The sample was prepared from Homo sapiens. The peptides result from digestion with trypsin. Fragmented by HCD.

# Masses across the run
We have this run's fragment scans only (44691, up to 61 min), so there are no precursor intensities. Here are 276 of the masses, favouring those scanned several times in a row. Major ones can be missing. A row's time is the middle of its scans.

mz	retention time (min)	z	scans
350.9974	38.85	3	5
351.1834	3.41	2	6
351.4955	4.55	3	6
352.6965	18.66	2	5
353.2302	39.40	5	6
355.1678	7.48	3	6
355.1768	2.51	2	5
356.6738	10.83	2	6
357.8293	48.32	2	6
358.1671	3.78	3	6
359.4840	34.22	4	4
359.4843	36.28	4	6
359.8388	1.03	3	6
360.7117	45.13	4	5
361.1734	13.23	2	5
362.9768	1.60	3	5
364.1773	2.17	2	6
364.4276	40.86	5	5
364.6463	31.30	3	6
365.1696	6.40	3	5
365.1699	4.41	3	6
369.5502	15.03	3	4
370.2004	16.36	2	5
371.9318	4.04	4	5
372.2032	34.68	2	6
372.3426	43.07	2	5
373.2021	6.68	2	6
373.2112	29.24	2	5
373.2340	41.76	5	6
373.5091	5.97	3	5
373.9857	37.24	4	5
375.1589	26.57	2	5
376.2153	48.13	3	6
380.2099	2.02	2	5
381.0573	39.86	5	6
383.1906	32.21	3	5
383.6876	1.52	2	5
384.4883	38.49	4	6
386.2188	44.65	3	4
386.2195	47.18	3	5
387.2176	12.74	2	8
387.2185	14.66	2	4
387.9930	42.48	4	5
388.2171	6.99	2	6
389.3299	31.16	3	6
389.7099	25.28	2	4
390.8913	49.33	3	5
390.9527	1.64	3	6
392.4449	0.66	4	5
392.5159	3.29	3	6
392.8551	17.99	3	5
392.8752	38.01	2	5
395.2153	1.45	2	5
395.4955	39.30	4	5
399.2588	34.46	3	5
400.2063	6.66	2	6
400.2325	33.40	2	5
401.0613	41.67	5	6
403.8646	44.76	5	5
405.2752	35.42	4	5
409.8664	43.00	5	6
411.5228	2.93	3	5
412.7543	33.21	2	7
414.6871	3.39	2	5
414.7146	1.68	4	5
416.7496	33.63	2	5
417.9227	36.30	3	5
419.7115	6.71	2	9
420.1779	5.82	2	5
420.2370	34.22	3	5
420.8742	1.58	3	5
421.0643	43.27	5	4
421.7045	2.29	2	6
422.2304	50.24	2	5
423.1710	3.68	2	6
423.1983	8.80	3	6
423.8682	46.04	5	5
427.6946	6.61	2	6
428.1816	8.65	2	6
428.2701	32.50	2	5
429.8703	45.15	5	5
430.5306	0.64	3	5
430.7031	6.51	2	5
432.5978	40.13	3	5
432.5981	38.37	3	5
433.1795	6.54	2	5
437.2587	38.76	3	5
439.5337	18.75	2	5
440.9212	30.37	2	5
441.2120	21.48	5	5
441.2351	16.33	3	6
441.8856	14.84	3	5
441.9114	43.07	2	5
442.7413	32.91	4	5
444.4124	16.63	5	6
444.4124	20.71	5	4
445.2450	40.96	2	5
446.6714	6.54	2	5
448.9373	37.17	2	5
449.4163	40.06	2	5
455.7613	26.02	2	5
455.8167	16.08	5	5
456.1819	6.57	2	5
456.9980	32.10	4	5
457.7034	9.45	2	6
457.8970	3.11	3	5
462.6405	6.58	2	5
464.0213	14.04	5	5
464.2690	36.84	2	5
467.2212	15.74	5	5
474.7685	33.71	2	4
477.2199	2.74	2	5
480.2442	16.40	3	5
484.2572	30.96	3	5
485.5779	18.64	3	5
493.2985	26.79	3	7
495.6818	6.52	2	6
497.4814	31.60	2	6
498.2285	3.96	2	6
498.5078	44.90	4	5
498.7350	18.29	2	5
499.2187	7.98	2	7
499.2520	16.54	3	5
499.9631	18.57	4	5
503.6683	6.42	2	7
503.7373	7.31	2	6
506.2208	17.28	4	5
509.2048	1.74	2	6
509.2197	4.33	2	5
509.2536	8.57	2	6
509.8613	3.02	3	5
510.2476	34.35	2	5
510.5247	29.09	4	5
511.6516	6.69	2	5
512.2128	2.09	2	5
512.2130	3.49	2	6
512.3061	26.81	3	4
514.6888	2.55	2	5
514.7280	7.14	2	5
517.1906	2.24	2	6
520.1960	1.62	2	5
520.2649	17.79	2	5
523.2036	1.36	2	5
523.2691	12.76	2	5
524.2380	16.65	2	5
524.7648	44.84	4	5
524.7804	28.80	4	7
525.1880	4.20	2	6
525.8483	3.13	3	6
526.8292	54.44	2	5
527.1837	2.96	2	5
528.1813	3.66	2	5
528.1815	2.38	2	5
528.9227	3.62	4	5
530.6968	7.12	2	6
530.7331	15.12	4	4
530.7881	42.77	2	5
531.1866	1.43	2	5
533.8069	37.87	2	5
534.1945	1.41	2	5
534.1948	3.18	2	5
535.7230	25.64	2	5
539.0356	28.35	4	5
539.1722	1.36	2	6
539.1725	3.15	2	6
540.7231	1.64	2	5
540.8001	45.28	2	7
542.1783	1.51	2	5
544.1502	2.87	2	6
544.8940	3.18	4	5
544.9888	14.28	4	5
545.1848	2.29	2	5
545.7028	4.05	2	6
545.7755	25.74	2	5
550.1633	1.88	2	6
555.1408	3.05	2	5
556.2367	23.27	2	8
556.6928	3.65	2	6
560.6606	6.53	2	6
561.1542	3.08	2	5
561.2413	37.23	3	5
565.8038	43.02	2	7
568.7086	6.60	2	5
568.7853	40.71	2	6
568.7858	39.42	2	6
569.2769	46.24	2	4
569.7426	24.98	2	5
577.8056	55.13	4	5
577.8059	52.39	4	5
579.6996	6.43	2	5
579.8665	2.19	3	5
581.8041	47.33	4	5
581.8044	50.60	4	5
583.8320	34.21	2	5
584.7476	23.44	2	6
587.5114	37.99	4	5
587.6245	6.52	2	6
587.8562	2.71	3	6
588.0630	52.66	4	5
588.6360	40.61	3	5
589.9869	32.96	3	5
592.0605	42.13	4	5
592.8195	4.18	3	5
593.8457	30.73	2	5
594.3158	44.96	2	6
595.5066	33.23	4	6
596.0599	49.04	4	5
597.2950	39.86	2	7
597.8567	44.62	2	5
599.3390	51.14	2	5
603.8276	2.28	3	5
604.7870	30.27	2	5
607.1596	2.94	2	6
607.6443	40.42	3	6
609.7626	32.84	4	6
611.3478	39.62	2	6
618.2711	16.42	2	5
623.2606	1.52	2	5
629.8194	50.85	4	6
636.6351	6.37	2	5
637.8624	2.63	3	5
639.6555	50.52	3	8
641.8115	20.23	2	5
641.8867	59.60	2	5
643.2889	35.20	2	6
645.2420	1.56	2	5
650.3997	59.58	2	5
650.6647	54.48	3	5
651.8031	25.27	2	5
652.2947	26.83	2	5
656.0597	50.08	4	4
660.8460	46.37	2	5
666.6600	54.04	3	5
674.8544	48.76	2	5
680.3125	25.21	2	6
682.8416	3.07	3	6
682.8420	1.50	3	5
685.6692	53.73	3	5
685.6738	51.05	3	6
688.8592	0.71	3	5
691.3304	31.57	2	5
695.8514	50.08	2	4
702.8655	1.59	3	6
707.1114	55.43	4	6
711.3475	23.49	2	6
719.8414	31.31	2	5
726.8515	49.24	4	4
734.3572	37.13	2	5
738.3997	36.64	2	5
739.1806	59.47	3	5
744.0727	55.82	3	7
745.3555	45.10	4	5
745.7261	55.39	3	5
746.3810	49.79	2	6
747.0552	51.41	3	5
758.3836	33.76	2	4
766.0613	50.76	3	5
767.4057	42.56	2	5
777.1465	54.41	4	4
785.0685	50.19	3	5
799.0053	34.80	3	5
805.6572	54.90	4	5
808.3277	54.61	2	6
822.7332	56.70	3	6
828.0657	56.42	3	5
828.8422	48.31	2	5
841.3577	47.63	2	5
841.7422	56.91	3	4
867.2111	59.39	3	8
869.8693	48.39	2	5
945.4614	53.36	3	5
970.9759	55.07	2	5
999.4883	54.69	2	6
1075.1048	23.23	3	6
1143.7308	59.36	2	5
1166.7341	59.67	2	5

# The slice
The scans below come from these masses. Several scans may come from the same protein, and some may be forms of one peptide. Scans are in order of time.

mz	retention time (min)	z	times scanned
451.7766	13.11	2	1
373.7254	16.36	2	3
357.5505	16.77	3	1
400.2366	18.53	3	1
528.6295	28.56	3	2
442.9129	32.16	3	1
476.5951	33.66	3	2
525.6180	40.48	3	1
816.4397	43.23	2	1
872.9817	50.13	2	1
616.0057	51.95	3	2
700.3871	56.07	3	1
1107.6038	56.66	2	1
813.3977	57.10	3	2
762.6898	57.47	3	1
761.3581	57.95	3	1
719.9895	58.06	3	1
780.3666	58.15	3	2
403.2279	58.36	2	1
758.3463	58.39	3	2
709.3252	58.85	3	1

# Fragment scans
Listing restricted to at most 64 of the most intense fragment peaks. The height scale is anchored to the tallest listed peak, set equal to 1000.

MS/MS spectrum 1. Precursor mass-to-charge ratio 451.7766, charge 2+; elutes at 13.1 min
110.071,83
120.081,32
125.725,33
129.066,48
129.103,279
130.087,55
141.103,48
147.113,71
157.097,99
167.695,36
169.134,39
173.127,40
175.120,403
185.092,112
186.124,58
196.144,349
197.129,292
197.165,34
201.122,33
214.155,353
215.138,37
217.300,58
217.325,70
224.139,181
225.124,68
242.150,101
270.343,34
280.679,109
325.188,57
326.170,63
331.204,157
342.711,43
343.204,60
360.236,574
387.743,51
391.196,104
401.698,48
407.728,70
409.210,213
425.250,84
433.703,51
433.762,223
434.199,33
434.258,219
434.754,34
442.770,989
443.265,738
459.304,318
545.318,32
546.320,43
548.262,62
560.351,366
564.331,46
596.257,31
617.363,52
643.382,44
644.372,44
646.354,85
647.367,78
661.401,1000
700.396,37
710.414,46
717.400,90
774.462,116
Peptide: QLTTVGKR
Match probability: 0.99
Fragment matches: 175.120 [y1] | 360.236 [y3] | 459.304 [y4] | 560.351 [y5] | 280.679 [y5 2+] | 661.401 [y6] | 331.204 [y6 2+] | 387.743 [y7 2+] | 242.150 [b2] | 643.382 [y6-H2O] | 644.372 [y6-NH3] | 224.139 [b2-H2O] | 225.124 [b2-NH3] | 325.188 [b3-H2O] | 326.170 [b3-NH3] | 710.414 [b7-H2O] | 214.155 [a2] | 442.770 [precursor-H2O 2+] | 443.265 [precursor-NH3 2+] | 129.103 [int(VG-CO)] | 157.097 [int(VG)] | 173.127 [int(TV-CO)] | 186.124 [int(GK)] | 197.129 [int(LT-H2O)] | 201.122 [int(TV)] | 215.138 [int(LT)]

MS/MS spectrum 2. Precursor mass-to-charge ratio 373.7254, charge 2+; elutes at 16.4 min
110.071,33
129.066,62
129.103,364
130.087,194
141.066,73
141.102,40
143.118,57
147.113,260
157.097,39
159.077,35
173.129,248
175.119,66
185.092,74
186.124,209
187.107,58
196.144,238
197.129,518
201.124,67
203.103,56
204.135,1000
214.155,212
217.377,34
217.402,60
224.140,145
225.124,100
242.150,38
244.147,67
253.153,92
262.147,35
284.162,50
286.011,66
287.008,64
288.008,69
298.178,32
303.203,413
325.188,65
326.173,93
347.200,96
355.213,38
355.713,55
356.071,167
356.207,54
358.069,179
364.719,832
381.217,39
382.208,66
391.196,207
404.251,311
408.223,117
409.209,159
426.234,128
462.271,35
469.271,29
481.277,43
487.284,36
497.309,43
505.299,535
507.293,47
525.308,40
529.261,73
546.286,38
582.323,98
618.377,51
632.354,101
Against scan 1, this peptide measures about 156.10 Da lighter. Recurring here: scan 1's b2. Shifted by that mass, divided by the ion's charge: scan 1's y3 to 204.135 (y2 here), y4 to 303.203 (y3 here), y5 to 404.251 (y4 here), y6 to 505.299 (y5 here), y6 2+ to 253.153 (y5 2+ here).
Peptide: QLTTVGK
Match probability: 0.99
Fragment matches: 147.113 [y1] | 204.135 [y2] | 303.203 [y3] | 404.251 [y4] | 505.299 [y5] | 253.153 [y5 2+] | 618.377 [y6] | 242.150 [b2] | 129.103 [y1-H2O] | 130.087 [y1-NH3] | 186.124 [y2-H2O] | 187.107 [y2-NH3] | 487.284 [y5-H2O] | 244.147 [y5-H2O 2+] | 224.140 [b2-H2O] | 225.124 [b2-NH3] | 325.188 [b3-H2O] | 326.173 [b3-NH3] | 426.234 [b4-H2O] | 525.308 [b5-H2O] | 582.323 [b6-H2O] | 214.155 [a2] | 364.719 [precursor-H2O 2+] | 157.097 [int(VG)] | 173.129 [int(TV-CO)] | 185.092 [int(TT-H2O)] | 201.124 [int(TV)] | 203.103 [int(TT)]

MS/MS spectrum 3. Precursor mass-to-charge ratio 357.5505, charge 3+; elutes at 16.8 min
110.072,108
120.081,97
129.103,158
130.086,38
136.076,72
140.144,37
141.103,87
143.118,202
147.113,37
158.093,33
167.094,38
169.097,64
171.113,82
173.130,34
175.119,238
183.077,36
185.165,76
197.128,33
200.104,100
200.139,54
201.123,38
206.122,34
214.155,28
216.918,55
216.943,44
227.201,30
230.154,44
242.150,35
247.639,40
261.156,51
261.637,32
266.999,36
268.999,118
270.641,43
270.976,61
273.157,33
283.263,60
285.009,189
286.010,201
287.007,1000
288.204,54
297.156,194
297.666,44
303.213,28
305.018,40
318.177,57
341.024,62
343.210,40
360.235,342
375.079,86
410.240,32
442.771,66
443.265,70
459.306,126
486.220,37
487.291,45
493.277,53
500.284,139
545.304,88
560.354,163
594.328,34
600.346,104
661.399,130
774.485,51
Compared with scan 1, this peptide measures about 168.09 Da heavier. Shared peaks include scan 1's y1, y3, y4, y5 and y6. Moved by the same mass: that scan's b2 to 410.240 (b4 here).
Peptide: PAQLTTVGKR
Match probability: 0.99
Fragment matches: 175.119 [y1] | 303.213 [y2] | 360.235 [y3] | 459.306 [y4] | 230.154 [y4 2+] | 560.354 [y5] | 661.399 [y6] | 774.485 [y7] | 487.291 [y9 2+] | 169.097 [b2] | 297.156 [b3] | 410.240 [b4] | 158.093 [y1-NH3] | 343.210 [y3-NH3] | 442.771 [y8-H2O 2+] | 443.265 [y8-NH3 2+] | 493.277 [b5-H2O] | 594.328 [b6-H2O] | 141.103 [a2]

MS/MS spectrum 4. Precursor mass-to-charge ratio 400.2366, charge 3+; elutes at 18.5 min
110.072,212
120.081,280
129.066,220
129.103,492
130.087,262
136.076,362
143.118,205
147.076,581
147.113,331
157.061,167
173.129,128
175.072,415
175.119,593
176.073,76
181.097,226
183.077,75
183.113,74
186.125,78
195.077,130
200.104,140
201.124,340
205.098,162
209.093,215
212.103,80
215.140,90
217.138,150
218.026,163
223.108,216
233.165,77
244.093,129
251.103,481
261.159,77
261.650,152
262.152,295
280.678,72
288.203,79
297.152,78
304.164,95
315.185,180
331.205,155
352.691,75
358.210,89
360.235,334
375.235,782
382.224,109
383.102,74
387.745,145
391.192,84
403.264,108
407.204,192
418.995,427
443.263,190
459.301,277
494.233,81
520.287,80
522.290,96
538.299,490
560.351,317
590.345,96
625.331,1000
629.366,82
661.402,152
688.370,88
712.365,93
Against scan 3, this peptide measures about 128.06 Da heavier. The peaks in common include scan 3's y1, y3, y4, y5 and y6. Moved by the same mass: that scan's b2 to 297.152 (b3 here), b4 to 538.299 (b5 here).
Peptide: QPAQLTTVGKR
Match probability: 0.99
Fragment matches: 175.119 [y1] | 360.235 [y3] | 459.301 [y4] | 560.351 [y5] | 280.678 [y5 2+] | 661.402 [y6] | 331.205 [y6 2+] | 387.745 [y7 2+] | 297.152 [b3] | 538.299 [b5] | 443.263 [y8-NH3 2+] | 209.093 [b2-NH3] | 407.204 [b4-H2O] | 520.287 [b5-H2O]

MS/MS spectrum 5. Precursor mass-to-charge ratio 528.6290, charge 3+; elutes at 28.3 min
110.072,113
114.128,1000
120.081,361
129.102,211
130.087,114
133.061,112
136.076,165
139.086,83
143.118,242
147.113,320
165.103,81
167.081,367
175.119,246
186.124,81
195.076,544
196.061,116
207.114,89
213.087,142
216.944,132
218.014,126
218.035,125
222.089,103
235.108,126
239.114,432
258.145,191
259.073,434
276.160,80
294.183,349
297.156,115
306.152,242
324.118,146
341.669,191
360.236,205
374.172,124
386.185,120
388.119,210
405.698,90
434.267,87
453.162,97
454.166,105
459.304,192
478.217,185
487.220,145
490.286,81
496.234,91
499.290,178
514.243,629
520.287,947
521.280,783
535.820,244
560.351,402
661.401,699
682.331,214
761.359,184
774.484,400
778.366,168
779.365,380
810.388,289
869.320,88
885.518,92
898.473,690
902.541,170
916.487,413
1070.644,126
Relative to scan 4, this peptide measures about 385.18 Da heavier. Shared peaks include that scan's y1, y3, y4, y5 and y6. Moved by the same mass: scan 4's b3 to 682.331 (b6 here).
Peptide: THFQPAQLTTVGKR
Match probability: 0.99
Fragment matches: 175.119 [y1] | 360.236 [y3] | 459.304 [y4] | 560.351 [y5] | 661.401 [y6] | 774.484 [y7] | 902.541 [y8] | 1070.644 [y10] | 535.820 [y10 2+] | 239.114 [b2] | 386.185 [b3] | 514.243 [b4] | 306.152 [b5 2+] | 682.331 [b6] | 341.669 [b6 2+] | 810.388 [b7] | 405.698 [b7 2+] | 885.518 [y8-NH3] | 496.234 [b4-H2O] | 258.145 [int(TVG)] | 297.156 [int(QPA)] | 110.072 [imm. H] | 120.081 [imm. F]

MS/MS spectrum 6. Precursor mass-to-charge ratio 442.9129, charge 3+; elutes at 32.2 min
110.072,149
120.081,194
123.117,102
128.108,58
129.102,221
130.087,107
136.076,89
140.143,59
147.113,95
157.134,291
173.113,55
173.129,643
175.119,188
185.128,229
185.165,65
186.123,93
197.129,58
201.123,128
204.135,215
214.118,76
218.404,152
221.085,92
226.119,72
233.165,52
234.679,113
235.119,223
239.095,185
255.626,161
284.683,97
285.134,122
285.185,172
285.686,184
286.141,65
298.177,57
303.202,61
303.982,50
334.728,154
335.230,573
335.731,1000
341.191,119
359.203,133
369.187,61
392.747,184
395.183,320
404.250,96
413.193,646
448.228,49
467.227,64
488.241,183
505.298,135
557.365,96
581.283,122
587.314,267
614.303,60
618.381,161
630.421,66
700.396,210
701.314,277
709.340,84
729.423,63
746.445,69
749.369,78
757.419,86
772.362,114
Against scan 2, this peptide measures about 580.28 Da heavier. The peaks in common include scan 2's y1, y2, y3, y4, y5 and y6.
Peptide: HFQPAQLTTVGK
Match probability: 0.99
Fragment matches: 147.113 [y1] | 204.135 [y2] | 303.202 [y3] | 404.250 [y4] | 505.298 [y5] | 618.381 [y6] | 746.445 [y7] | 285.134 [b2] | 413.193 [b3] | 255.626 [b4 2+] | 581.283 [b5] | 709.340 [b6] | 129.102 [y1-H2O] | 130.087 [y1-NH3] | 186.123 [y2-H2O] | 729.423 [y7-NH3] | 395.183 [b3-H2O] | 110.072 [imm. H] | 120.081 [imm. F]

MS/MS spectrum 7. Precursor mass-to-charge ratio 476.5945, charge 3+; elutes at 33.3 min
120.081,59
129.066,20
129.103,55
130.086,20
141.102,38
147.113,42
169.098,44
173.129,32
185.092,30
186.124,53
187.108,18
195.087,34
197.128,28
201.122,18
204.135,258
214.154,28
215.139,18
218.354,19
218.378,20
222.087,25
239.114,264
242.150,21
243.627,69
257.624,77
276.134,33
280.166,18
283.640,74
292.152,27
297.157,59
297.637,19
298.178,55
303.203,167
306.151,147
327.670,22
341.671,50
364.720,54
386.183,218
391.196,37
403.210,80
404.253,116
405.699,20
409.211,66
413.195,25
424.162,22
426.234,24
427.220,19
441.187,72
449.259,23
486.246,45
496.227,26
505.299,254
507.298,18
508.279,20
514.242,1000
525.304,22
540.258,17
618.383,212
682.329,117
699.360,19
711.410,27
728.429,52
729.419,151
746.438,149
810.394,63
Against scan 6, the neutral mass is about 101.04 Da heavier. The peaks in common include scan 6's y1, y2, y3, y4, y5, y6 and y7. Shifted by that mass, divided by the ion's charge: that scan's b2 to 386.183 (b3 here), b3 to 514.242 (b4 here), b4 2+ to 306.151 (b5 2+ here), b5 to 682.329 (b6 here), b6 to 810.394 (b7 here).
Peptide: THFQPAQLTTVGK
Match probability: 0.99
Fragment matches: 147.113 [y1] | 204.135 [y2] | 303.203 [y3] | 404.253 [y4] | 505.299 [y5] | 618.383 [y6] | 746.438 [y7] | 239.114 [b2] | 386.183 [b3] | 514.242 [b4] | 257.624 [b4 2+] | 306.151 [b5 2+] | 682.329 [b6] | 341.671 [b6 2+] | 810.394 [b7] | 405.699 [b7 2+] | 129.103 [y1-H2O] | 130.086 [y1-NH3] | 186.124 [y2-H2O] | 187.108 [y2-NH3] | 728.429 [y7-H2O] | 729.419 [y7-NH3] | 364.720 [y7-H2O 2+] | 449.259 [y9-NH3 2+] | 496.227 [b4-H2O] | 297.637 [b5-NH3 2+] | 486.246 [a4] | 141.102 [int(PA-CO)] | 169.098 [int(PA)] | 173.129 [int(TV-CO)] | 197.128 [int(LT-H2O)] | 201.122 [int(TV)] | 214.154 [int(QL-CO)] | 215.139 [int(LT)] | 242.150 [int(QL)] | 276.134 [int(FQ)] | 297.157 [int(QPA)] | 413.195 [int(HFQ)] | 120.081 [imm. F]

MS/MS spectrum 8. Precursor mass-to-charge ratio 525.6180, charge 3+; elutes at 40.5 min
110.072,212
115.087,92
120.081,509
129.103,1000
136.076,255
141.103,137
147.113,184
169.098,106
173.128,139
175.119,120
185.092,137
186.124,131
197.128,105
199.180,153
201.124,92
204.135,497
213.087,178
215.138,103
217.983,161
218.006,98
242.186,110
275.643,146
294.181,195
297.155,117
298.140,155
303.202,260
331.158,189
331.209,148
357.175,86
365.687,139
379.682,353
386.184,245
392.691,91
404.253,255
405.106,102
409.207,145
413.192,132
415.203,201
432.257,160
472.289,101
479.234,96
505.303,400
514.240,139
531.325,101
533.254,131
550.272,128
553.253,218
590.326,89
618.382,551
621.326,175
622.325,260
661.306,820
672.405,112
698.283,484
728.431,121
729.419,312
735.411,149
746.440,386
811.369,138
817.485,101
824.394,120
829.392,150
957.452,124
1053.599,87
Relative to scan 7, the neutral mass is about 147.07 Da heavier. Recurring here: scan 7's y1, y2, y3, y4, y5, y6 and y7. Moved by the same mass, divided by the ion's charge: scan 7's b2 to 386.184 (b3 here), b3 to 533.254 (b4 here), b4 to 661.306 (b5 here), b4 2+ to 331.158 (b5 2+ here), b5 2+ to 379.682 (b6 2+ here).
Peptide: FTHFQPAQLTTVGK
Match probability: 0.99
Fragment matches: 147.113 [y1] | 204.135 [y2] | 303.202 [y3] | 404.253 [y4] | 505.303 [y5] | 618.382 [y6] | 746.440 [y7] | 817.485 [y8] | 386.184 [b3] | 533.254 [b4] | 661.306 [b5] | 331.158 [b5 2+] | 379.682 [b6 2+] | 829.392 [b7] | 415.203 [b7 2+] | 957.452 [b8] | 479.234 [b8 2+] | 129.103 [y1-H2O] | 186.124 [y2-H2O] | 728.431 [y7-H2O] | 729.419 [y7-NH3] | 141.103 [int(PA-CO)] | 169.098 [int(PA)] | 173.128 [int(TV-CO)] | 197.128 [int(LT-H2O)] | 201.124 [int(TV)] | 215.138 [int(LT)] | 297.155 [int(QPA)] | 413.192 [int(HFQ)] | 514.240 [int(THFQ)] | 110.072 [imm. H] | 120.081 [imm. F]

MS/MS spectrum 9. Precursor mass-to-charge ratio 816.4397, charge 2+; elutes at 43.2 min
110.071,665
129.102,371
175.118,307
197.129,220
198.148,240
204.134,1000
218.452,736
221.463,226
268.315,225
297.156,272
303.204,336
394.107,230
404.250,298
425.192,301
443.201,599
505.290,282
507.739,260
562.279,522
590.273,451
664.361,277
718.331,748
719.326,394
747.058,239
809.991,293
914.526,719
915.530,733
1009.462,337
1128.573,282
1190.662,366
Against scan 8, this peptide measures about 57.03 Da heavier. Shared peaks include scan 8's y2, y3, y4 and y5. Shifted by that mass, divided by the ion's charge: scan 8's b4 to 590.273 (b5 here), b5 to 718.331 (b6 here), b8 2+ to 507.739 (b9 2+ here).
Peptide: GFTHFQPAQLTTVGK
Match probability: 0.90
Fragment matches: 204.134 [y2] | 303.204 [y3] | 404.250 [y4] | 505.290 [y5] | 914.526 [y9] | 443.201 [b4] | 590.273 [b5] | 718.331 [b6] | 507.739 [b9 2+] | 129.102 [y1-H2O] | 425.192 [b4-H2O] | 562.279 [a5] | 297.156 [int(QPA)] | 110.071 [imm. H] | 915.530 [y9 isotope]

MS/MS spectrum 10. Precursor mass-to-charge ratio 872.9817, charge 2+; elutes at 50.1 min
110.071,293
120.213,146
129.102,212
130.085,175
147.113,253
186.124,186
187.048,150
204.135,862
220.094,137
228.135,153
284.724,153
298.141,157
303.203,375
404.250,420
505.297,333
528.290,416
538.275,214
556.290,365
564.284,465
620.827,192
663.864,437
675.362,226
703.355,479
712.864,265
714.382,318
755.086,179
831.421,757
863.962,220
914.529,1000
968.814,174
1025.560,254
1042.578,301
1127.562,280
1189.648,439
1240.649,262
Relative to scan 9, the neutral mass is about 113.08 Da heavier. Recurring here: that scan's y2, y3, y4, y5 and y9. Moved by the same mass, divided by the ion's charge: that scan's b4 to 556.290 (b5 here), b5 to 703.355 (b6 here), b6 to 831.421 (b7 here), b9 2+ to 564.284 (b10 2+ here).
Peptide: LGFTHFQPAQLTTVGK
Match probability: 0.99
Fragment matches: 147.113 [y1] | 204.135 [y2] | 303.203 [y3] | 404.250 [y4] | 505.297 [y5] | 914.529 [y9] | 1042.578 [y10] | 1189.648 [y11] | 663.864 [y12 2+] | 714.382 [y13 2+] | 556.290 [b5] | 703.355 [b6] | 831.421 [b7] | 1127.562 [b10] | 564.284 [b10 2+] | 1240.649 [b11] | 620.827 [b11 2+] | 129.102 [y1-H2O] | 130.085 [y1-NH3] | 186.124 [y2-H2O] | 1025.560 [y10-NH3] | 538.275 [b5-H2O] | 712.864 [b13-H2O 2+] | 528.290 [a5] | 675.362 [a6] | 863.962 [precursor-H2O 2+] | 110.071 [imm. H]

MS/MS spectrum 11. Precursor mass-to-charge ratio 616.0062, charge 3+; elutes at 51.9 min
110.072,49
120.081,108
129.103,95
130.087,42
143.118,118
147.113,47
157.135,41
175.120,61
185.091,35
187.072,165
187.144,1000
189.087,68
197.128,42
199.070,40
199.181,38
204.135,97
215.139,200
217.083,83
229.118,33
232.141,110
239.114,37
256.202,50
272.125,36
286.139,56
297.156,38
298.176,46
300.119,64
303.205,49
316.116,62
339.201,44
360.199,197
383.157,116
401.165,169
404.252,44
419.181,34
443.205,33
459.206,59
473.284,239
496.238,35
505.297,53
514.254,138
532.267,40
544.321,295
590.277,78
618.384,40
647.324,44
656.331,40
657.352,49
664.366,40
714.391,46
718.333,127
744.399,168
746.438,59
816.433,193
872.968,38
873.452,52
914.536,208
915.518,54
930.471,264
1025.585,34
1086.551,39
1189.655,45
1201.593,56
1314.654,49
Against scan 10, this peptide measures about 101.05 Da heavier. The peaks in common include that scan's y1, y2, y3, y4, y5, y9, y11 and y13 2+.
Peptide: TLGFTHFQPAQLTTVGK
Match probability: 0.99
Fragment matches: 147.113 [y1] | 204.135 [y2] | 303.205 [y3] | 404.252 [y4] | 505.297 [y5] | 618.384 [y6] | 746.438 [y7] | 914.536 [y9] | 1189.655 [y11] | 714.391 [y13 2+] | 816.433 [y15 2+] | 872.968 [y16 2+] | 215.139 [b2] | 129.103 [y1-H2O] | 130.087 [y1-NH3] | 197.128 [b2-H2O] | 187.144 [a2] | 297.156 [int(QPA)] | 443.205 [int(GFTH)] | 110.072 [imm. H] | 120.081 [imm. F]

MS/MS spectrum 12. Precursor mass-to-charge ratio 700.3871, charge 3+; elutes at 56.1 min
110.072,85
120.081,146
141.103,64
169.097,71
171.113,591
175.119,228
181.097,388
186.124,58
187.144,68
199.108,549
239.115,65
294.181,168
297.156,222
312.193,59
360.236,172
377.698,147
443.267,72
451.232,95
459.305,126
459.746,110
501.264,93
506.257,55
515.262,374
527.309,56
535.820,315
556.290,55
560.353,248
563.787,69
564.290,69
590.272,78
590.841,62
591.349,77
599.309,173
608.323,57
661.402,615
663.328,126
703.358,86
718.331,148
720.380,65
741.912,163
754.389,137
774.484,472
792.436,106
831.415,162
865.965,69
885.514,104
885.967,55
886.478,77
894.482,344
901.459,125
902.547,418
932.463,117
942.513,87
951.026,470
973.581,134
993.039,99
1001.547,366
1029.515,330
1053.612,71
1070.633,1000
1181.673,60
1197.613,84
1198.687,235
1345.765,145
Against scan 5, the neutral mass is about 515.27 Da heavier. The peaks in common include that scan's y3, y4, y5, y6, y7, y8, y10 and y10 2+. Moved by the same mass, divided by the ion's charge: scan 5's b2 to 754.389 (b7 here), b3 to 901.459 (b8 here), b4 to 1029.515 (b9 here), b5 2+ to 563.787 (b10 2+ here), b6 to 1197.613 (b11 here).
Peptide: PTLGFTHFQPAQLTTVGKR
Match probability: 0.99
Fragment matches: 175.119 [y1] | 360.236 [y3] | 459.305 [y4] | 560.353 [y5] | 661.402 [y6] | 774.484 [y7] | 902.547 [y8] | 973.581 [y9] | 1070.633 [y10] | 535.820 [y10 2+] | 1198.687 [y11] | 1345.765 [y12] | 741.912 [y13 2+] | 792.436 [y14 2+] | 865.965 [y15 2+] | 894.482 [y16 2+] | 951.026 [y17 2+] | 1001.547 [y18 2+] | 199.108 [b2] | 312.193 [b3] | 754.389 [b7] | 377.698 [b7 2+] | 901.459 [b8] | 451.232 [b8 2+] | 1029.515 [b9] | 515.262 [b9 2+] | 563.787 [b10 2+] | 1197.613 [b11] | 599.309 [b11 2+] | 885.514 [y8-NH3] | 1053.612 [y10-NH3] | 527.309 [y10-NH3 2+] | 1181.673 [y11-NH3] | 590.841 [y11-H2O 2+] | 885.967 [y16-NH3 2+] | 942.513 [y17-NH3 2+] | 993.039 [y18-NH3 2+] | 181.097 [b2-H2O] | 294.181 [b3-H2O] | 506.257 [b9-H2O 2+] | 171.113 [a2] | 141.103 [int(PA-CO)] | 169.097 [int(PA)] | 186.124 [int(GK)] | 239.115 [int(TH)] | 297.156 [int(QPA)] | 110.072 [imm. H] | 120.081 [imm. F] | 564.290 [b10 2+ isotope]

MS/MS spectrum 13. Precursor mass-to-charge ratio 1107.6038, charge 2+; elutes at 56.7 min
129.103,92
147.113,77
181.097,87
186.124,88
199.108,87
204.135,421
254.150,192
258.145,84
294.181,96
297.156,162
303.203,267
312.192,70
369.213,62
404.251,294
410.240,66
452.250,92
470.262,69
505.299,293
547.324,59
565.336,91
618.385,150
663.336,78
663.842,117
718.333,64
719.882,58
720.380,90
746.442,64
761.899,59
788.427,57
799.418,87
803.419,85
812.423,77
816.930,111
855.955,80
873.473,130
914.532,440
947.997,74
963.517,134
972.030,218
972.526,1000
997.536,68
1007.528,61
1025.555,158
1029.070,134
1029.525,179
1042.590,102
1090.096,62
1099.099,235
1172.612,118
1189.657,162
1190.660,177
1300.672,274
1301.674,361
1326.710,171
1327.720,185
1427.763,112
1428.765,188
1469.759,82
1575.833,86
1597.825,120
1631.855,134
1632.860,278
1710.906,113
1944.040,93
Relative to scan 11, the neutral mass is about 368.20 Da heavier. Shared peaks include that scan's y2, y3, y4, y5, y6, y7, y9 and y11.
Peptide: ASLPTLGFTHFQPAQLTTVGK
Match probability: 0.99
Fragment matches: 147.113 [y1] | 204.135 [y2] | 303.203 [y3] | 404.251 [y4] | 505.299 [y5] | 618.385 [y6] | 746.442 [y7] | 914.532 [y9] | 1042.590 [y10] | 1189.657 [y11] | 1326.710 [y12] | 1427.763 [y13] | 1631.855 [y15] | 972.030 [y18 2+] | 369.213 [b4] | 470.262 [b5] | 1172.612 [b11] | 1300.672 [b12] | 129.103 [y1-H2O] | 186.124 [y2-H2O] | 963.517 [y18-NH3 2+] | 254.150 [b3-H2O] | 452.250 [b5-H2O] | 565.336 [b6-H2O] | 1007.528 [b10-H2O] | 947.997 [b18-NH3 2+] | 181.097 [int(PT-H2O)] | 199.108 [int(PT)] | 258.145 [int(TVG)] | 294.181 [int(LPT-H2O)] | 297.156 [int(QPA)] | 312.192 [int(LPT)] | 410.240 [int(PAQL)] | 1190.660 [y11 isotope] | 1301.674 [b12 isotope] | 1327.720 [y12 isotope] | 1428.765 [y13 isotope]

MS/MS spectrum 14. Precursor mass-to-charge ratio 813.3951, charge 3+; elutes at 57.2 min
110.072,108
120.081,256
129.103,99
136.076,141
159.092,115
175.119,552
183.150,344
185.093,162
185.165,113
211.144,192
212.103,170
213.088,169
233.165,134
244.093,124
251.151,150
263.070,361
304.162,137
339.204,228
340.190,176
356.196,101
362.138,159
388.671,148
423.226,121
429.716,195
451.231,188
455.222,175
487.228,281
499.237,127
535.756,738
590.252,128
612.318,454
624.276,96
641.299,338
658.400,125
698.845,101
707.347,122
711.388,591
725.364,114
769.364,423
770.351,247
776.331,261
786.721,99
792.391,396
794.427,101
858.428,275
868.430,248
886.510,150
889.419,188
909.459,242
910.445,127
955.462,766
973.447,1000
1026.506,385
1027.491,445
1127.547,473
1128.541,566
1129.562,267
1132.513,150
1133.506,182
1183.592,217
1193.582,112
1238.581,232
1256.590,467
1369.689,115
Peptide: RC[Carbamidomethyl]C[Carbamidomethyl]LWIQDLC[Carbamidomethyl]M[Oxidation]DLQNLKR
Match probability: 0.90
Fragment matches: 175.119 [y1] | 658.400 [y5] | 886.510 [y7] | 1193.582 [y9] | 590.252 [b4] | 776.331 [b5] | 388.671 [b5 2+] | 889.419 [b6] | 1132.513 [b8] | 159.092 [imm. W]
Likely also present: HLM[Oxidation]TLVM[Oxidation]DPLQTASVQWFER (3+), giving 251.151 [b2] | 304.162 [y2] | 451.231 [y3] | 499.237 [b4] | 612.318 [b5] | 711.388 [b6] | 858.428 [b7] | 973.447 [b8] | 1183.592 [b10]

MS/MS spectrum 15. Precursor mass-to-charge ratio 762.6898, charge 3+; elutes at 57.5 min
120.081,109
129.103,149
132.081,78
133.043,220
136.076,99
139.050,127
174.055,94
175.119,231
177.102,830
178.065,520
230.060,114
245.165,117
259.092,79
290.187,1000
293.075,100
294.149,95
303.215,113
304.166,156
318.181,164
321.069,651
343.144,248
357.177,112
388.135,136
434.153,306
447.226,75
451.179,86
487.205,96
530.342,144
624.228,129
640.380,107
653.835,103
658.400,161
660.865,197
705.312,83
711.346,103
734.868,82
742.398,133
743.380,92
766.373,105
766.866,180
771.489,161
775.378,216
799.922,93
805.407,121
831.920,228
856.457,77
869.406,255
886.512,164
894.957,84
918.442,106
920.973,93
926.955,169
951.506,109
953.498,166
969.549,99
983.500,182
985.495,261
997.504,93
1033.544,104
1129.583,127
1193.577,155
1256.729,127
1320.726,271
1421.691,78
Against scan 14, the neutral mass is about 152.12 Da lighter. The peaks in common include scan 14's y1, y5, y7 and y9. Shifted by that mass: scan 14's b5 to 624.228 (b4 here).
Peptide: C[Carbamidomethyl]C[Carbamidomethyl]LW[Trp->Kynurenin]IQDLC[Carbamidomethyl]M[Oxidation]DLQNLKR
Match probability: 0.90
Fragment matches: 175.119 [y1] | 303.215 [y2] | 530.342 [y4] | 658.400 [y5] | 771.489 [y6] | 886.512 [y7] | 1033.544 [y8] | 1193.577 [y9] | 653.835 [y10 2+] | 1421.691 [y11] | 711.346 [y11 2+] | 775.378 [y12 2+] | 831.920 [y13 2+] | 926.955 [y14 2+] | 983.500 [y15 2+] | 321.069 [b2] | 434.153 [b3] | 624.228 [b4] | 969.549 [y8-CH4SO] | 1129.583 [y9-CH4SO] | 743.380 [y12-CH4SO 2+] | 766.373 [y12-H2O 2+] | 766.866 [y12-NH3 2+] | 799.922 [y13-CH4SO 2+] | 894.957 [y14-CH4SO 2+] | 918.442 [y14-NH3 2+] | 951.506 [y15-CH4SO 2+] | 133.043 [a1] | 293.075 [a2] | 357.177 [int(IQD)]

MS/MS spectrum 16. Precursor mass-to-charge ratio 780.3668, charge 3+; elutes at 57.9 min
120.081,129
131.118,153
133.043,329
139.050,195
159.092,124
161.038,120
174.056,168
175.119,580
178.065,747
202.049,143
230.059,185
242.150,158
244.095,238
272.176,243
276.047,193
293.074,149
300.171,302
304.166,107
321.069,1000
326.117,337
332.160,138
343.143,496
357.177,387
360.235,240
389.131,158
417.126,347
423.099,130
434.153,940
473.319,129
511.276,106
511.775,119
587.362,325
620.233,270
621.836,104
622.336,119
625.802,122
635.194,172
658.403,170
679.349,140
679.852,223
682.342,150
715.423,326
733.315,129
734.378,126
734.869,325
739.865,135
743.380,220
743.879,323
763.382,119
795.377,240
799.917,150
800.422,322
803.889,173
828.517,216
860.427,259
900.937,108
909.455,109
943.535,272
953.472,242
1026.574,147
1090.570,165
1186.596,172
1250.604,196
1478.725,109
Compared with scan 15, the neutral mass is about 53.03 Da heavier. Shared peaks include that scan's b2, b3 and y1. Shifted by that mass, divided by the ion's charge: that scan's y14 2+ to 953.472.
Peptide: C[Carbamidomethyl]C[Carbamidomethyl]LWIQDLC[Carbamidomethyl]M[Oxidation]DLQNLK[Carbamidomethyl]R
Match probability: 0.90
Fragment matches: 175.119 [y1] | 360.235 [y2] | 473.319 [y3] | 587.362 [y4] | 715.423 [y5] | 943.535 [y7] | 1090.570 [y8] | 1250.604 [y9] | 625.802 [y9 2+] | 682.342 [y10 2+] | 1478.725 [y11] | 739.865 [y11 2+] | 803.889 [y12 2+] | 860.427 [y13 2+] | 953.472 [y14 2+] | 321.069 [b2] | 434.153 [b3] | 620.233 [b4] | 733.315 [b5] | 1026.574 [y8-CH4SO] | 1186.596 [y9-CH4SO] | 795.377 [y12-NH3 2+] | 133.043 [a1] | 293.074 [a2] | 242.150 [int(IQ)] | 244.095 [int(QD)] | 272.176 [int(LW-CO)] | 300.171 [int(LW)] | 357.177 [int(IQD)] | 423.099 [int(C[Carbamidomethyl]M[Oxidation]D)] | 159.092 [imm. W]

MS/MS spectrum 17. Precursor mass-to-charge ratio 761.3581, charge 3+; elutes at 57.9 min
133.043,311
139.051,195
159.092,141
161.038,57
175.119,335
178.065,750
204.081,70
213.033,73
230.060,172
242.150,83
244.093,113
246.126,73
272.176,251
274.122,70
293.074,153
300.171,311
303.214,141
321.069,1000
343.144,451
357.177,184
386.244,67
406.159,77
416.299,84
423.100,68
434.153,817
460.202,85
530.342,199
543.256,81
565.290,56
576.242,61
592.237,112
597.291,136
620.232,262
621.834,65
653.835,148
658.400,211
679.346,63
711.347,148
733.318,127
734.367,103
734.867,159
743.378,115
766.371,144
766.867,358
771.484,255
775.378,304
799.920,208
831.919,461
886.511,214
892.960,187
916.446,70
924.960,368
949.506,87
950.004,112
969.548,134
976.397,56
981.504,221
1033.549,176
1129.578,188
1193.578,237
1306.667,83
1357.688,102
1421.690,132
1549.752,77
Against scan 16, the neutral mass is about 57.03 Da lighter. Recurring here: scan 16's b2, b3, b4, b5 and y1. Shifted by that mass: scan 16's y2 to 303.214, y3 to 416.299, y4 to 530.342, y5 to 658.400, y7 to 886.511.
Peptide: C[Carbamidomethyl]C[Carbamidomethyl]LWIQDLC[Carbamidomethyl]M[Oxidation]DLQNLKR
Match probability: 0.99
Fragment matches: 175.119 [y1] | 303.214 [y2] | 416.299 [y3] | 530.342 [y4] | 658.400 [y5] | 771.484 [y6] | 386.244 [y6 2+] | 886.511 [y7] | 1033.549 [y8] | 1193.578 [y9] | 597.291 [y9 2+] | 1306.667 [y10] | 653.835 [y10 2+] | 1421.690 [y11] | 711.347 [y11 2+] | 1549.752 [y12] | 775.378 [y12 2+] | 831.919 [y13 2+] | 924.960 [y14 2+] | 981.504 [y15 2+] | 321.069 [b2] | 434.153 [b3] | 620.232 [b4] | 733.318 [b5] | 976.397 [b7] | 969.548 [y8-CH4SO] | 1129.578 [y9-CH4SO] | 565.290 [y9-CH4SO 2+] | 621.834 [y10-CH4SO 2+] | 1357.688 [y11-CH4SO] | 679.346 [y11-CH4SO 2+] | 743.378 [y12-CH4SO 2+] | 766.371 [y12-H2O 2+] | 766.867 [y12-NH3 2+] | 799.920 [y13-CH4SO 2+] | 892.960 [y14-CH4SO 2+] | 916.446 [y14-NH3 2+] | 949.506 [y15-CH4SO 2+] | 133.043 [a1] | 293.074 [a2] | 406.159 [a3] | 592.237 [a4] | 242.150 [int(IQ)] | 244.093 [int(QD)] | 246.126 [int(C[Carbamidomethyl]L-CO)] | 272.176 [int(LW-CO)] | 274.122 [int(C[Carbamidomethyl]L)] | 300.171 [int(LW)] | 357.177 [int(IQD)] | 423.100 [int(C[Carbamidomethyl]M[Oxidation]D)] | 460.202 [int(C[Carbamidomethyl]LW)] | 543.256 [int(WIQD)] | 159.092 [imm. W] | 950.004 [y15-CH4SO 2+ isotope]

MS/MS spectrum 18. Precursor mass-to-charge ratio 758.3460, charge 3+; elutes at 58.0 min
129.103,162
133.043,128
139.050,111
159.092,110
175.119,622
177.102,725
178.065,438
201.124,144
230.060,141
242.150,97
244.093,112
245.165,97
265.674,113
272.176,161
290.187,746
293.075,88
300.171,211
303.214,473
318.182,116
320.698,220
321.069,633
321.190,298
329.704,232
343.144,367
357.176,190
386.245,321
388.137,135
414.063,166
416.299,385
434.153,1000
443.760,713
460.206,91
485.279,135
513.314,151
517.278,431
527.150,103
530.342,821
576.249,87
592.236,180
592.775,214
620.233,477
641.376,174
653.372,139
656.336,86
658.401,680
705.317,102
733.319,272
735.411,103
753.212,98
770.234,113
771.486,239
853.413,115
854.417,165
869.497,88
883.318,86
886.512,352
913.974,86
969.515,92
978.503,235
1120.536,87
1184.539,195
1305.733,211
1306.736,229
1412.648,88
Compared with scan 17, the neutral mass is about 9.04 Da lighter. Shared peaks include scan 17's y1, y2, y3, y4, y5, y6, y6 2+ and y7. Moved by the same mass, divided by the ion's charge: scan 17's y9 to 1184.539, y9 2+ to 592.775, y11 to 1412.648.
Peptide: C[Carbamidomethyl]C[Carbamidomethyl]LWIQDLC[Trioxidation]M[Oxidation]DLQNLKR
Match probability: 0.90
Fragment matches: 175.119 [y1] | 303.214 [y2] | 416.299 [y3] | 530.342 [y4] | 265.674 [y4 2+] | 658.401 [y5] | 329.704 [y5 2+] | 771.486 [y6] | 386.245 [y6 2+] | 886.512 [y7] | 443.760 [y7 2+] | 517.278 [y8 2+] | 1184.539 [y9] | 592.775 [y9 2+] | 1412.648 [y11] | 321.069 [b2] | 434.153 [b3] | 620.233 [b4] | 733.319 [b5] | 513.314 [y4-NH3] | 641.376 [y5-NH3] | 321.190 [y5-NH3 2+] | 485.279 [y8-CH4SO 2+] | 1120.536 [y9-CH4SO] | 133.043 [a1] | 293.075 [a2] | 592.236 [a4] | 705.317 [a5] | 242.150 [int(IQ)] | 244.093 [int(QD)] | 272.176 [int(LW-CO)] | 300.171 [int(LW)] | 357.176 [int(IQD)] | 414.063 [int(C[Trioxidation]M[Oxidation]D)] | 527.150 [int(DLC[Trioxidation]M[Oxidation])] | 159.092 [imm. W]

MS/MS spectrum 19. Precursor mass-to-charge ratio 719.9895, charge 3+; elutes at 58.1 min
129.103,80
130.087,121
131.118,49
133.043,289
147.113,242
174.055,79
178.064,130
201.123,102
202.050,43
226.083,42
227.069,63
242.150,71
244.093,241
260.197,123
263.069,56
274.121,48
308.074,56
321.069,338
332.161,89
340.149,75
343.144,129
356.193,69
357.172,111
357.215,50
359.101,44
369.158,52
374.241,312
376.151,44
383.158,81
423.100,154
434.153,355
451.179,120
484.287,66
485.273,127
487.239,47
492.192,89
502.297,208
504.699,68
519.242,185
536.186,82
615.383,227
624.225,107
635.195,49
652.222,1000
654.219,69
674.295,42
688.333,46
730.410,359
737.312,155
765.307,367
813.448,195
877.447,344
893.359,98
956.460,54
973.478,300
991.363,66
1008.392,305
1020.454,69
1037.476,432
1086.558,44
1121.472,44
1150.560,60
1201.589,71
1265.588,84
Peptide: C[Carbamidomethyl]C[Carbamidomethyl]LW[Dioxidation]IQDLC[Carbamidomethyl]M[Oxidation]DLQNLK
Match probability: 0.90
Fragment matches: 147.113 [y1] | 260.197 [y2] | 374.241 [y3] | 502.297 [y4] | 615.383 [y5] | 730.410 [y6] | 877.447 [y7] | 1037.476 [y8] | 519.242 [y8 2+] | 1150.560 [y9] | 1265.588 [y10] | 321.069 [b2] | 434.153 [b3] | 652.222 [b4] | 765.307 [b5] | 893.359 [b6] | 1008.392 [b7] | 1121.472 [b8] | 129.103 [y1-H2O] | 130.087 [y1-NH3] | 357.215 [y3-NH3] | 484.287 [y4-H2O] | 485.273 [y4-NH3] | 813.448 [y7-CH4SO] | 973.478 [y8-CH4SO] | 1020.454 [y8-NH3] | 487.239 [y8-CH4SO 2+] | 1086.558 [y9-CH4SO] | 1201.589 [y10-CH4SO] | 991.363 [b7-NH3] | 133.043 [a1] | 624.225 [a4] | 737.312 [a5] | 242.150 [int(IQ)] | 244.093 [int(QD)] | 263.069 [int(M[Oxidation]D)] | 274.121 [int(C[Carbamidomethyl]L)] | 308.074 [int(C[Carbamidomethyl]M[Oxidation])] | 332.161 [int(LW[Dioxidation])] | 356.193 [int(LQN)] | 376.151 [int(M[Oxidation]DL)] | 423.100 [int(C[Carbamidomethyl]M[Oxidation]D)] | 492.192 [int(C[Carbamidomethyl]LW[Dioxidation])] | 536.186 [int(DLC[Carbamidomethyl]M[Oxidation])]

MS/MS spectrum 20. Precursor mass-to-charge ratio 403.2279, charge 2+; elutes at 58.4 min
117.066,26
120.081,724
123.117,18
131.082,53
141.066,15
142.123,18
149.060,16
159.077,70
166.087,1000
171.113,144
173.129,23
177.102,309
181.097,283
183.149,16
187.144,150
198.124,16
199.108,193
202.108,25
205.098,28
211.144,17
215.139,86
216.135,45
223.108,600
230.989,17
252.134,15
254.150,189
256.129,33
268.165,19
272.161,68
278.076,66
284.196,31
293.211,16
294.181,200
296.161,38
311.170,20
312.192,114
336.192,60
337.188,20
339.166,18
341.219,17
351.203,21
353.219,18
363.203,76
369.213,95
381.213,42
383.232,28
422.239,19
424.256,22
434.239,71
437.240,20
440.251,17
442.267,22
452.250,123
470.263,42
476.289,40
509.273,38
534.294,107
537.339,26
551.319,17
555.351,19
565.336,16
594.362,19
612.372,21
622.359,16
Relative to scan 13, this peptide measures about 1408.75 Da lighter. Recurring here: scan 13's b4 and b5. Moved by the same mass: that scan's y15 to 223.108 (y2 here).
Peptide: ASLPTLGF
Match probability: 0.99
Fragment matches: 166.087 [y1] | 223.108 [y2] | 336.192 [y3] | 437.240 [y4] | 534.294 [y5] | 159.077 [b2] | 272.161 [b3] | 369.213 [b4] | 470.263 [b5] | 205.098 [y2-H2O] | 141.066 [b2-H2O] | 254.150 [b3-H2O] | 351.203 [b4-H2O] | 452.250 [b5-H2O] | 565.336 [b6-H2O] | 622.359 [b7-H2O] | 131.082 [a2] | 341.219 [a4] | 442.267 [a5] | 171.113 [int(LG)] | 181.097 [int(PT-H2O)] | 183.149 [int(LP-CO)] | 187.144 [int(TL-CO)] | 199.108 [int(PT)] | 211.144 [int(LP)] | 215.139 [int(TL)] | 294.181 [int(LPT-H2O)] | 312.192 [int(LPT)] | 120.081 [imm. F]

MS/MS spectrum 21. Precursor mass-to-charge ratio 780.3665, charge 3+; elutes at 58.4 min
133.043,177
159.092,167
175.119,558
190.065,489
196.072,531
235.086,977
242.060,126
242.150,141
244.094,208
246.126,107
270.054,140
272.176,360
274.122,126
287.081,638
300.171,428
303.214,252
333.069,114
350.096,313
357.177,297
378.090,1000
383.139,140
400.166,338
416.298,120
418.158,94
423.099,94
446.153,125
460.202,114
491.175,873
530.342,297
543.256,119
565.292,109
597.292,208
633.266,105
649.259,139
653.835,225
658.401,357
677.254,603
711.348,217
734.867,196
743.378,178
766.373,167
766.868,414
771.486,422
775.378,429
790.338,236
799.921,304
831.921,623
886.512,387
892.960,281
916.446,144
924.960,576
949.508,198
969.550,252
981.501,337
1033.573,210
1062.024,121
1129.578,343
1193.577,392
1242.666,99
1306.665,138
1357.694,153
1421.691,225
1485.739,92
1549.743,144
Relative to scan 17, the neutral mass is about 57.03 Da heavier. Recurring here: that scan's y10 2+, y11, y11 2+, y12, y12 2+, y13 2+, y14 2+ and y15 2+. Moved by the same mass: that scan's b2 to 378.090, b3 to 491.175, b4 to 677.254, b5 to 790.338.
Peptide: [Carbamidomethyl]-C[Carbamidomethyl]C[Carbamidomethyl]LWIQDLC[Carbamidomethyl]M[Oxidation]DLQNLKR
Match probability: 0.90
Fragment matches: 175.119 [y1] | 303.214 [y2] | 416.298 [y3] | 530.342 [y4] | 658.401 [y5] | 771.486 [y6] | 886.512 [y7] | 1193.577 [y9] | 597.292 [y9 2+] | 1306.665 [y10] | 653.835 [y10 2+] | 1421.691 [y11] | 711.348 [y11 2+] | 1549.743 [y12] | 775.378 [y12 2+] | 831.921 [y13 2+] | 924.960 [y14 2+] | 981.501 [y15 2+] | 378.090 [b2] | 491.175 [b3] | 677.254 [b4] | 790.338 [b5] | 969.550 [y8-CH4SO] | 1129.578 [y9-CH4SO] | 565.292 [y9-CH4SO 2+] | 1242.666 [y10-CH4SO] | 1357.694 [y11-CH4SO] | 743.378 [y12-CH4SO 2+] | 766.373 [y12-H2O 2+] | 766.868 [y12-NH3 2+] | 799.921 [y13-CH4SO 2+] | 892.960 [y14-CH4SO 2+] | 916.446 [y14-NH3 2+] | 949.508 [y15-CH4SO 2+] | 190.065 [a1] | 350.096 [a2] | 649.259 [a4] | 242.150 [int(IQ)] | 244.094 [int(QD)] | 246.126 [int(C[Carbamidomethyl]L-CO)] | 272.176 [int(LW-CO)] | 274.122 [int(C[Carbamidomethyl]L)] | 300.171 [int(LW)] | 357.177 [int(IQD)] | 423.099 [int(C[Carbamidomethyl]M[Oxidation]D)] | 460.202 [int(C[Carbamidomethyl]LW)] | 543.256 [int(WIQD)] | 133.043 [imm. C(cam)] | 159.092 [imm. W]

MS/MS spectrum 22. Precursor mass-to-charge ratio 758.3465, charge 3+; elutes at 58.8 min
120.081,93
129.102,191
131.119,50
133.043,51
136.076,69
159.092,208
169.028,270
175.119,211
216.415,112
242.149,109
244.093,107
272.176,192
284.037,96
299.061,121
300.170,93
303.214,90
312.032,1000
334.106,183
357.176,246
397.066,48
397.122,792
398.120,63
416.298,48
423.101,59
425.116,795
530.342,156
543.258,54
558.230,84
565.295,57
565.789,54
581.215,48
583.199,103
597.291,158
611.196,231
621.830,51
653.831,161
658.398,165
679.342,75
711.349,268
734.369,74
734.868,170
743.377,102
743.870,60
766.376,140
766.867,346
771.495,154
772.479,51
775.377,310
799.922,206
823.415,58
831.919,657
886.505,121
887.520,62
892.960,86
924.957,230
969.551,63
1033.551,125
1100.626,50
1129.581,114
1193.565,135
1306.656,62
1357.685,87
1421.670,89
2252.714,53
Same precursor as scan 18. A modification may sit on another residue here, which would move the fragments between the two sites. Shared peaks include that scan's y1, y2, y3, y4, y5 and y7.
Peptide: C[Trioxidation]C[Carbamidomethyl]LWIQDLC[Carbamidomethyl]M[Oxidation]DLQNLKR
Match probability: 0.90
Fragment matches: 175.119 [y1] | 303.214 [y2] | 416.298 [y3] | 530.342 [y4] | 658.398 [y5] | 886.505 [y7] | 1033.551 [y8] | 1193.565 [y9] | 597.291 [y9 2+] | 1306.656 [y10] | 653.831 [y10 2+] | 711.349 [y11 2+] | 775.377 [y12 2+] | 831.919 [y13 2+] | 924.957 [y14 2+] | 312.032 [b2] | 425.116 [b3] | 611.196 [b4] | 969.551 [y8-CH4SO] | 1129.581 [y9-CH4SO] | 565.295 [y9-CH4SO 2+] | 1357.685 [y11-CH4SO] | 743.377 [y12-CH4SO 2+] | 766.376 [y12-H2O 2+] | 766.867 [y12-NH3 2+] | 799.922 [y13-CH4SO 2+] | 892.960 [y14-CH4SO 2+] | 284.037 [a2] | 397.122 [a3] | 583.199 [a4] | 242.149 [int(IQ)] | 244.093 [int(QD)] | 272.176 [int(LW-CO)] | 300.170 [int(LW)] | 357.176 [int(IQD)] | 423.101 [int(C[Carbamidomethyl]M[Oxidation]D)] | 543.258 [int(WIQD)] | 133.043 [imm. C(cam)] | 159.092 [imm. W]

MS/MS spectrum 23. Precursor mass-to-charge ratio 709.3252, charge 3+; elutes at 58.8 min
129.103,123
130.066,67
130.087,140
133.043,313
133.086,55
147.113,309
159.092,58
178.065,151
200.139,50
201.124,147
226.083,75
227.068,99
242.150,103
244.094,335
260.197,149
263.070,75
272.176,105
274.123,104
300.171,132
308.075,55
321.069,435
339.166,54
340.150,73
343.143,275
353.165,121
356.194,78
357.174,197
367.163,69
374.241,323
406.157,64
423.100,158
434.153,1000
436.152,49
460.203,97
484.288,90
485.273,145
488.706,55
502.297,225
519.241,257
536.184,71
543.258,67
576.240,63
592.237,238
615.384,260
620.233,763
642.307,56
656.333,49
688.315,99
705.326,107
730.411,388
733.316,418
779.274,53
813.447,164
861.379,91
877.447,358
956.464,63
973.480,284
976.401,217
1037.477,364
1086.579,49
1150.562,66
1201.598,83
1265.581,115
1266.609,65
Compared with scan 19, this peptide measures about 31.99 Da lighter. Shared peaks include scan 19's y4, y5, y6, y7, y8, y8 2+, y9 and y10. Shifted by that mass: that scan's b4 to 620.233, b5 to 733.316, b6 to 861.379, b7 to 976.401.
Peptide: C[Carbamidomethyl]C[Carbamidomethyl]LWIQDLC[Carbamidomethyl]M[Oxidation]DLQNLK
Match probability: 0.99
Fragment matches: 147.113 [y1] | 260.197 [y2] | 374.241 [y3] | 502.297 [y4] | 615.384 [y5] | 730.411 [y6] | 877.447 [y7] | 1037.477 [y8] | 519.241 [y8 2+] | 1150.562 [y9] | 1265.581 [y10] | 321.069 [b2] | 434.153 [b3] | 620.233 [b4] | 733.316 [b5] | 861.379 [b6] | 976.401 [b7] | 129.103 [y1-H2O] | 130.087 [y1-NH3] | 484.288 [y4-H2O] | 485.273 [y4-NH3] | 813.447 [y7-CH4SO] | 973.480 [y8-CH4SO] | 1201.598 [y10-CH4SO] | 688.315 [y11-H2O 2+] | 133.043 [a1] | 406.157 [a3] | 592.237 [a4] | 705.326 [a5] | 242.150 [int(IQ)] | 244.094 [int(QD)] | 263.070 [int(M[Oxidation]D)] | 272.176 [int(LW-CO)] | 274.123 [int(C[Carbamidomethyl]L)] | 300.171 [int(LW)] | 308.075 [int(C[Carbamidomethyl]M[Oxidation])] | 356.194 [int(LQN)] | 423.100 [int(C[Carbamidomethyl]M[Oxidation]D)] | 460.203 [int(C[Carbamidomethyl]LW)] | 536.184 [int(DLC[Carbamidomethyl]M[Oxidation])] | 543.258 [int(WIQD)] | 159.092 [imm. W]

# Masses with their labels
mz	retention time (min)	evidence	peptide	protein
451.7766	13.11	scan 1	QLTTVGKR	ADSL
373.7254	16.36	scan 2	QLTTVGK	ADSL (or a close relative)
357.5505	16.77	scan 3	PAQLTTVGKR	ADSL
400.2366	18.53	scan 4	QPAQLTTVGKR	ADSL
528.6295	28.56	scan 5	THFQPAQLTTVGKR	ADSL
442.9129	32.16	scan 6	HFQPAQLTTVGK	ADSL
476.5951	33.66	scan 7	THFQPAQLTTVGK	ADSL
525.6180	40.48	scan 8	FTHFQPAQLTTVGK	ADSL
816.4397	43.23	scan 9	GFTHFQPAQLTTVGK	ADSL
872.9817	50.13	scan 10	LGFTHFQPAQLTTVGK	ADSL
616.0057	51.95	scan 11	TLGFTHFQPAQLTTVGK	ADSL
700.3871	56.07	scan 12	PTLGFTHFQPAQLTTVGKR	ADSL
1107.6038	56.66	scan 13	ASLPTLGFTHFQPAQLTTVGK	ADSL
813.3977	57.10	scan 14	RC[Carbamidomethyl]C[Carbamidomethyl]LWIQDLC[Carbamidomethyl]M[Oxidation]DLQNLKR	ADSL
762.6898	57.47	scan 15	C[Carbamidomethyl]C[Carbamidomethyl]LW[Trp->Kynurenin]IQDLC[Carbamidomethyl]M[Oxidation]DLQNLKR	ADSL
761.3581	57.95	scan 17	C[Carbamidomethyl]C[Carbamidomethyl]LWIQDLC[Carbamidomethyl]M[Oxidation]DLQNLKR	ADSL
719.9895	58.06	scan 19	C[Carbamidomethyl]C[Carbamidomethyl]LW[Dioxidation]IQDLC[Carbamidomethyl]M[Oxidation]DLQNLK	ADSL
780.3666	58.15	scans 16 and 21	[Carbamidomethyl]-C[Carbamidomethyl]C[Carbamidomethyl]LWIQDLC[Carbamidomethyl]M[Oxidation]DLQNLKR	ADSL
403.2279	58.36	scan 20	ASLPTLGF	ADSL
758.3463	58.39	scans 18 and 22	C[Trioxidation]C[Carbamidomethyl]LWIQDLC[Carbamidomethyl]M[Oxidation]DLQNLKR	ADSL
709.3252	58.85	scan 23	C[Carbamidomethyl]C[Carbamidomethyl]LWIQDLC[Carbamidomethyl]M[Oxidation]DLQNLK	ADSL

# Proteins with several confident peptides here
- Scans 1, 2, 3, 4, 5, 6, 7, 8, 9, 10, 11, 12, 13, 14, 15, 16, 17, 18, 19, 20, 21, 22 and 23: 17 peptides of Adenylosuccinate lyase (ADSL, P30566). These scans cover residues 150-188 of its 484 residues. 1 of the peptides could also come from a close relative.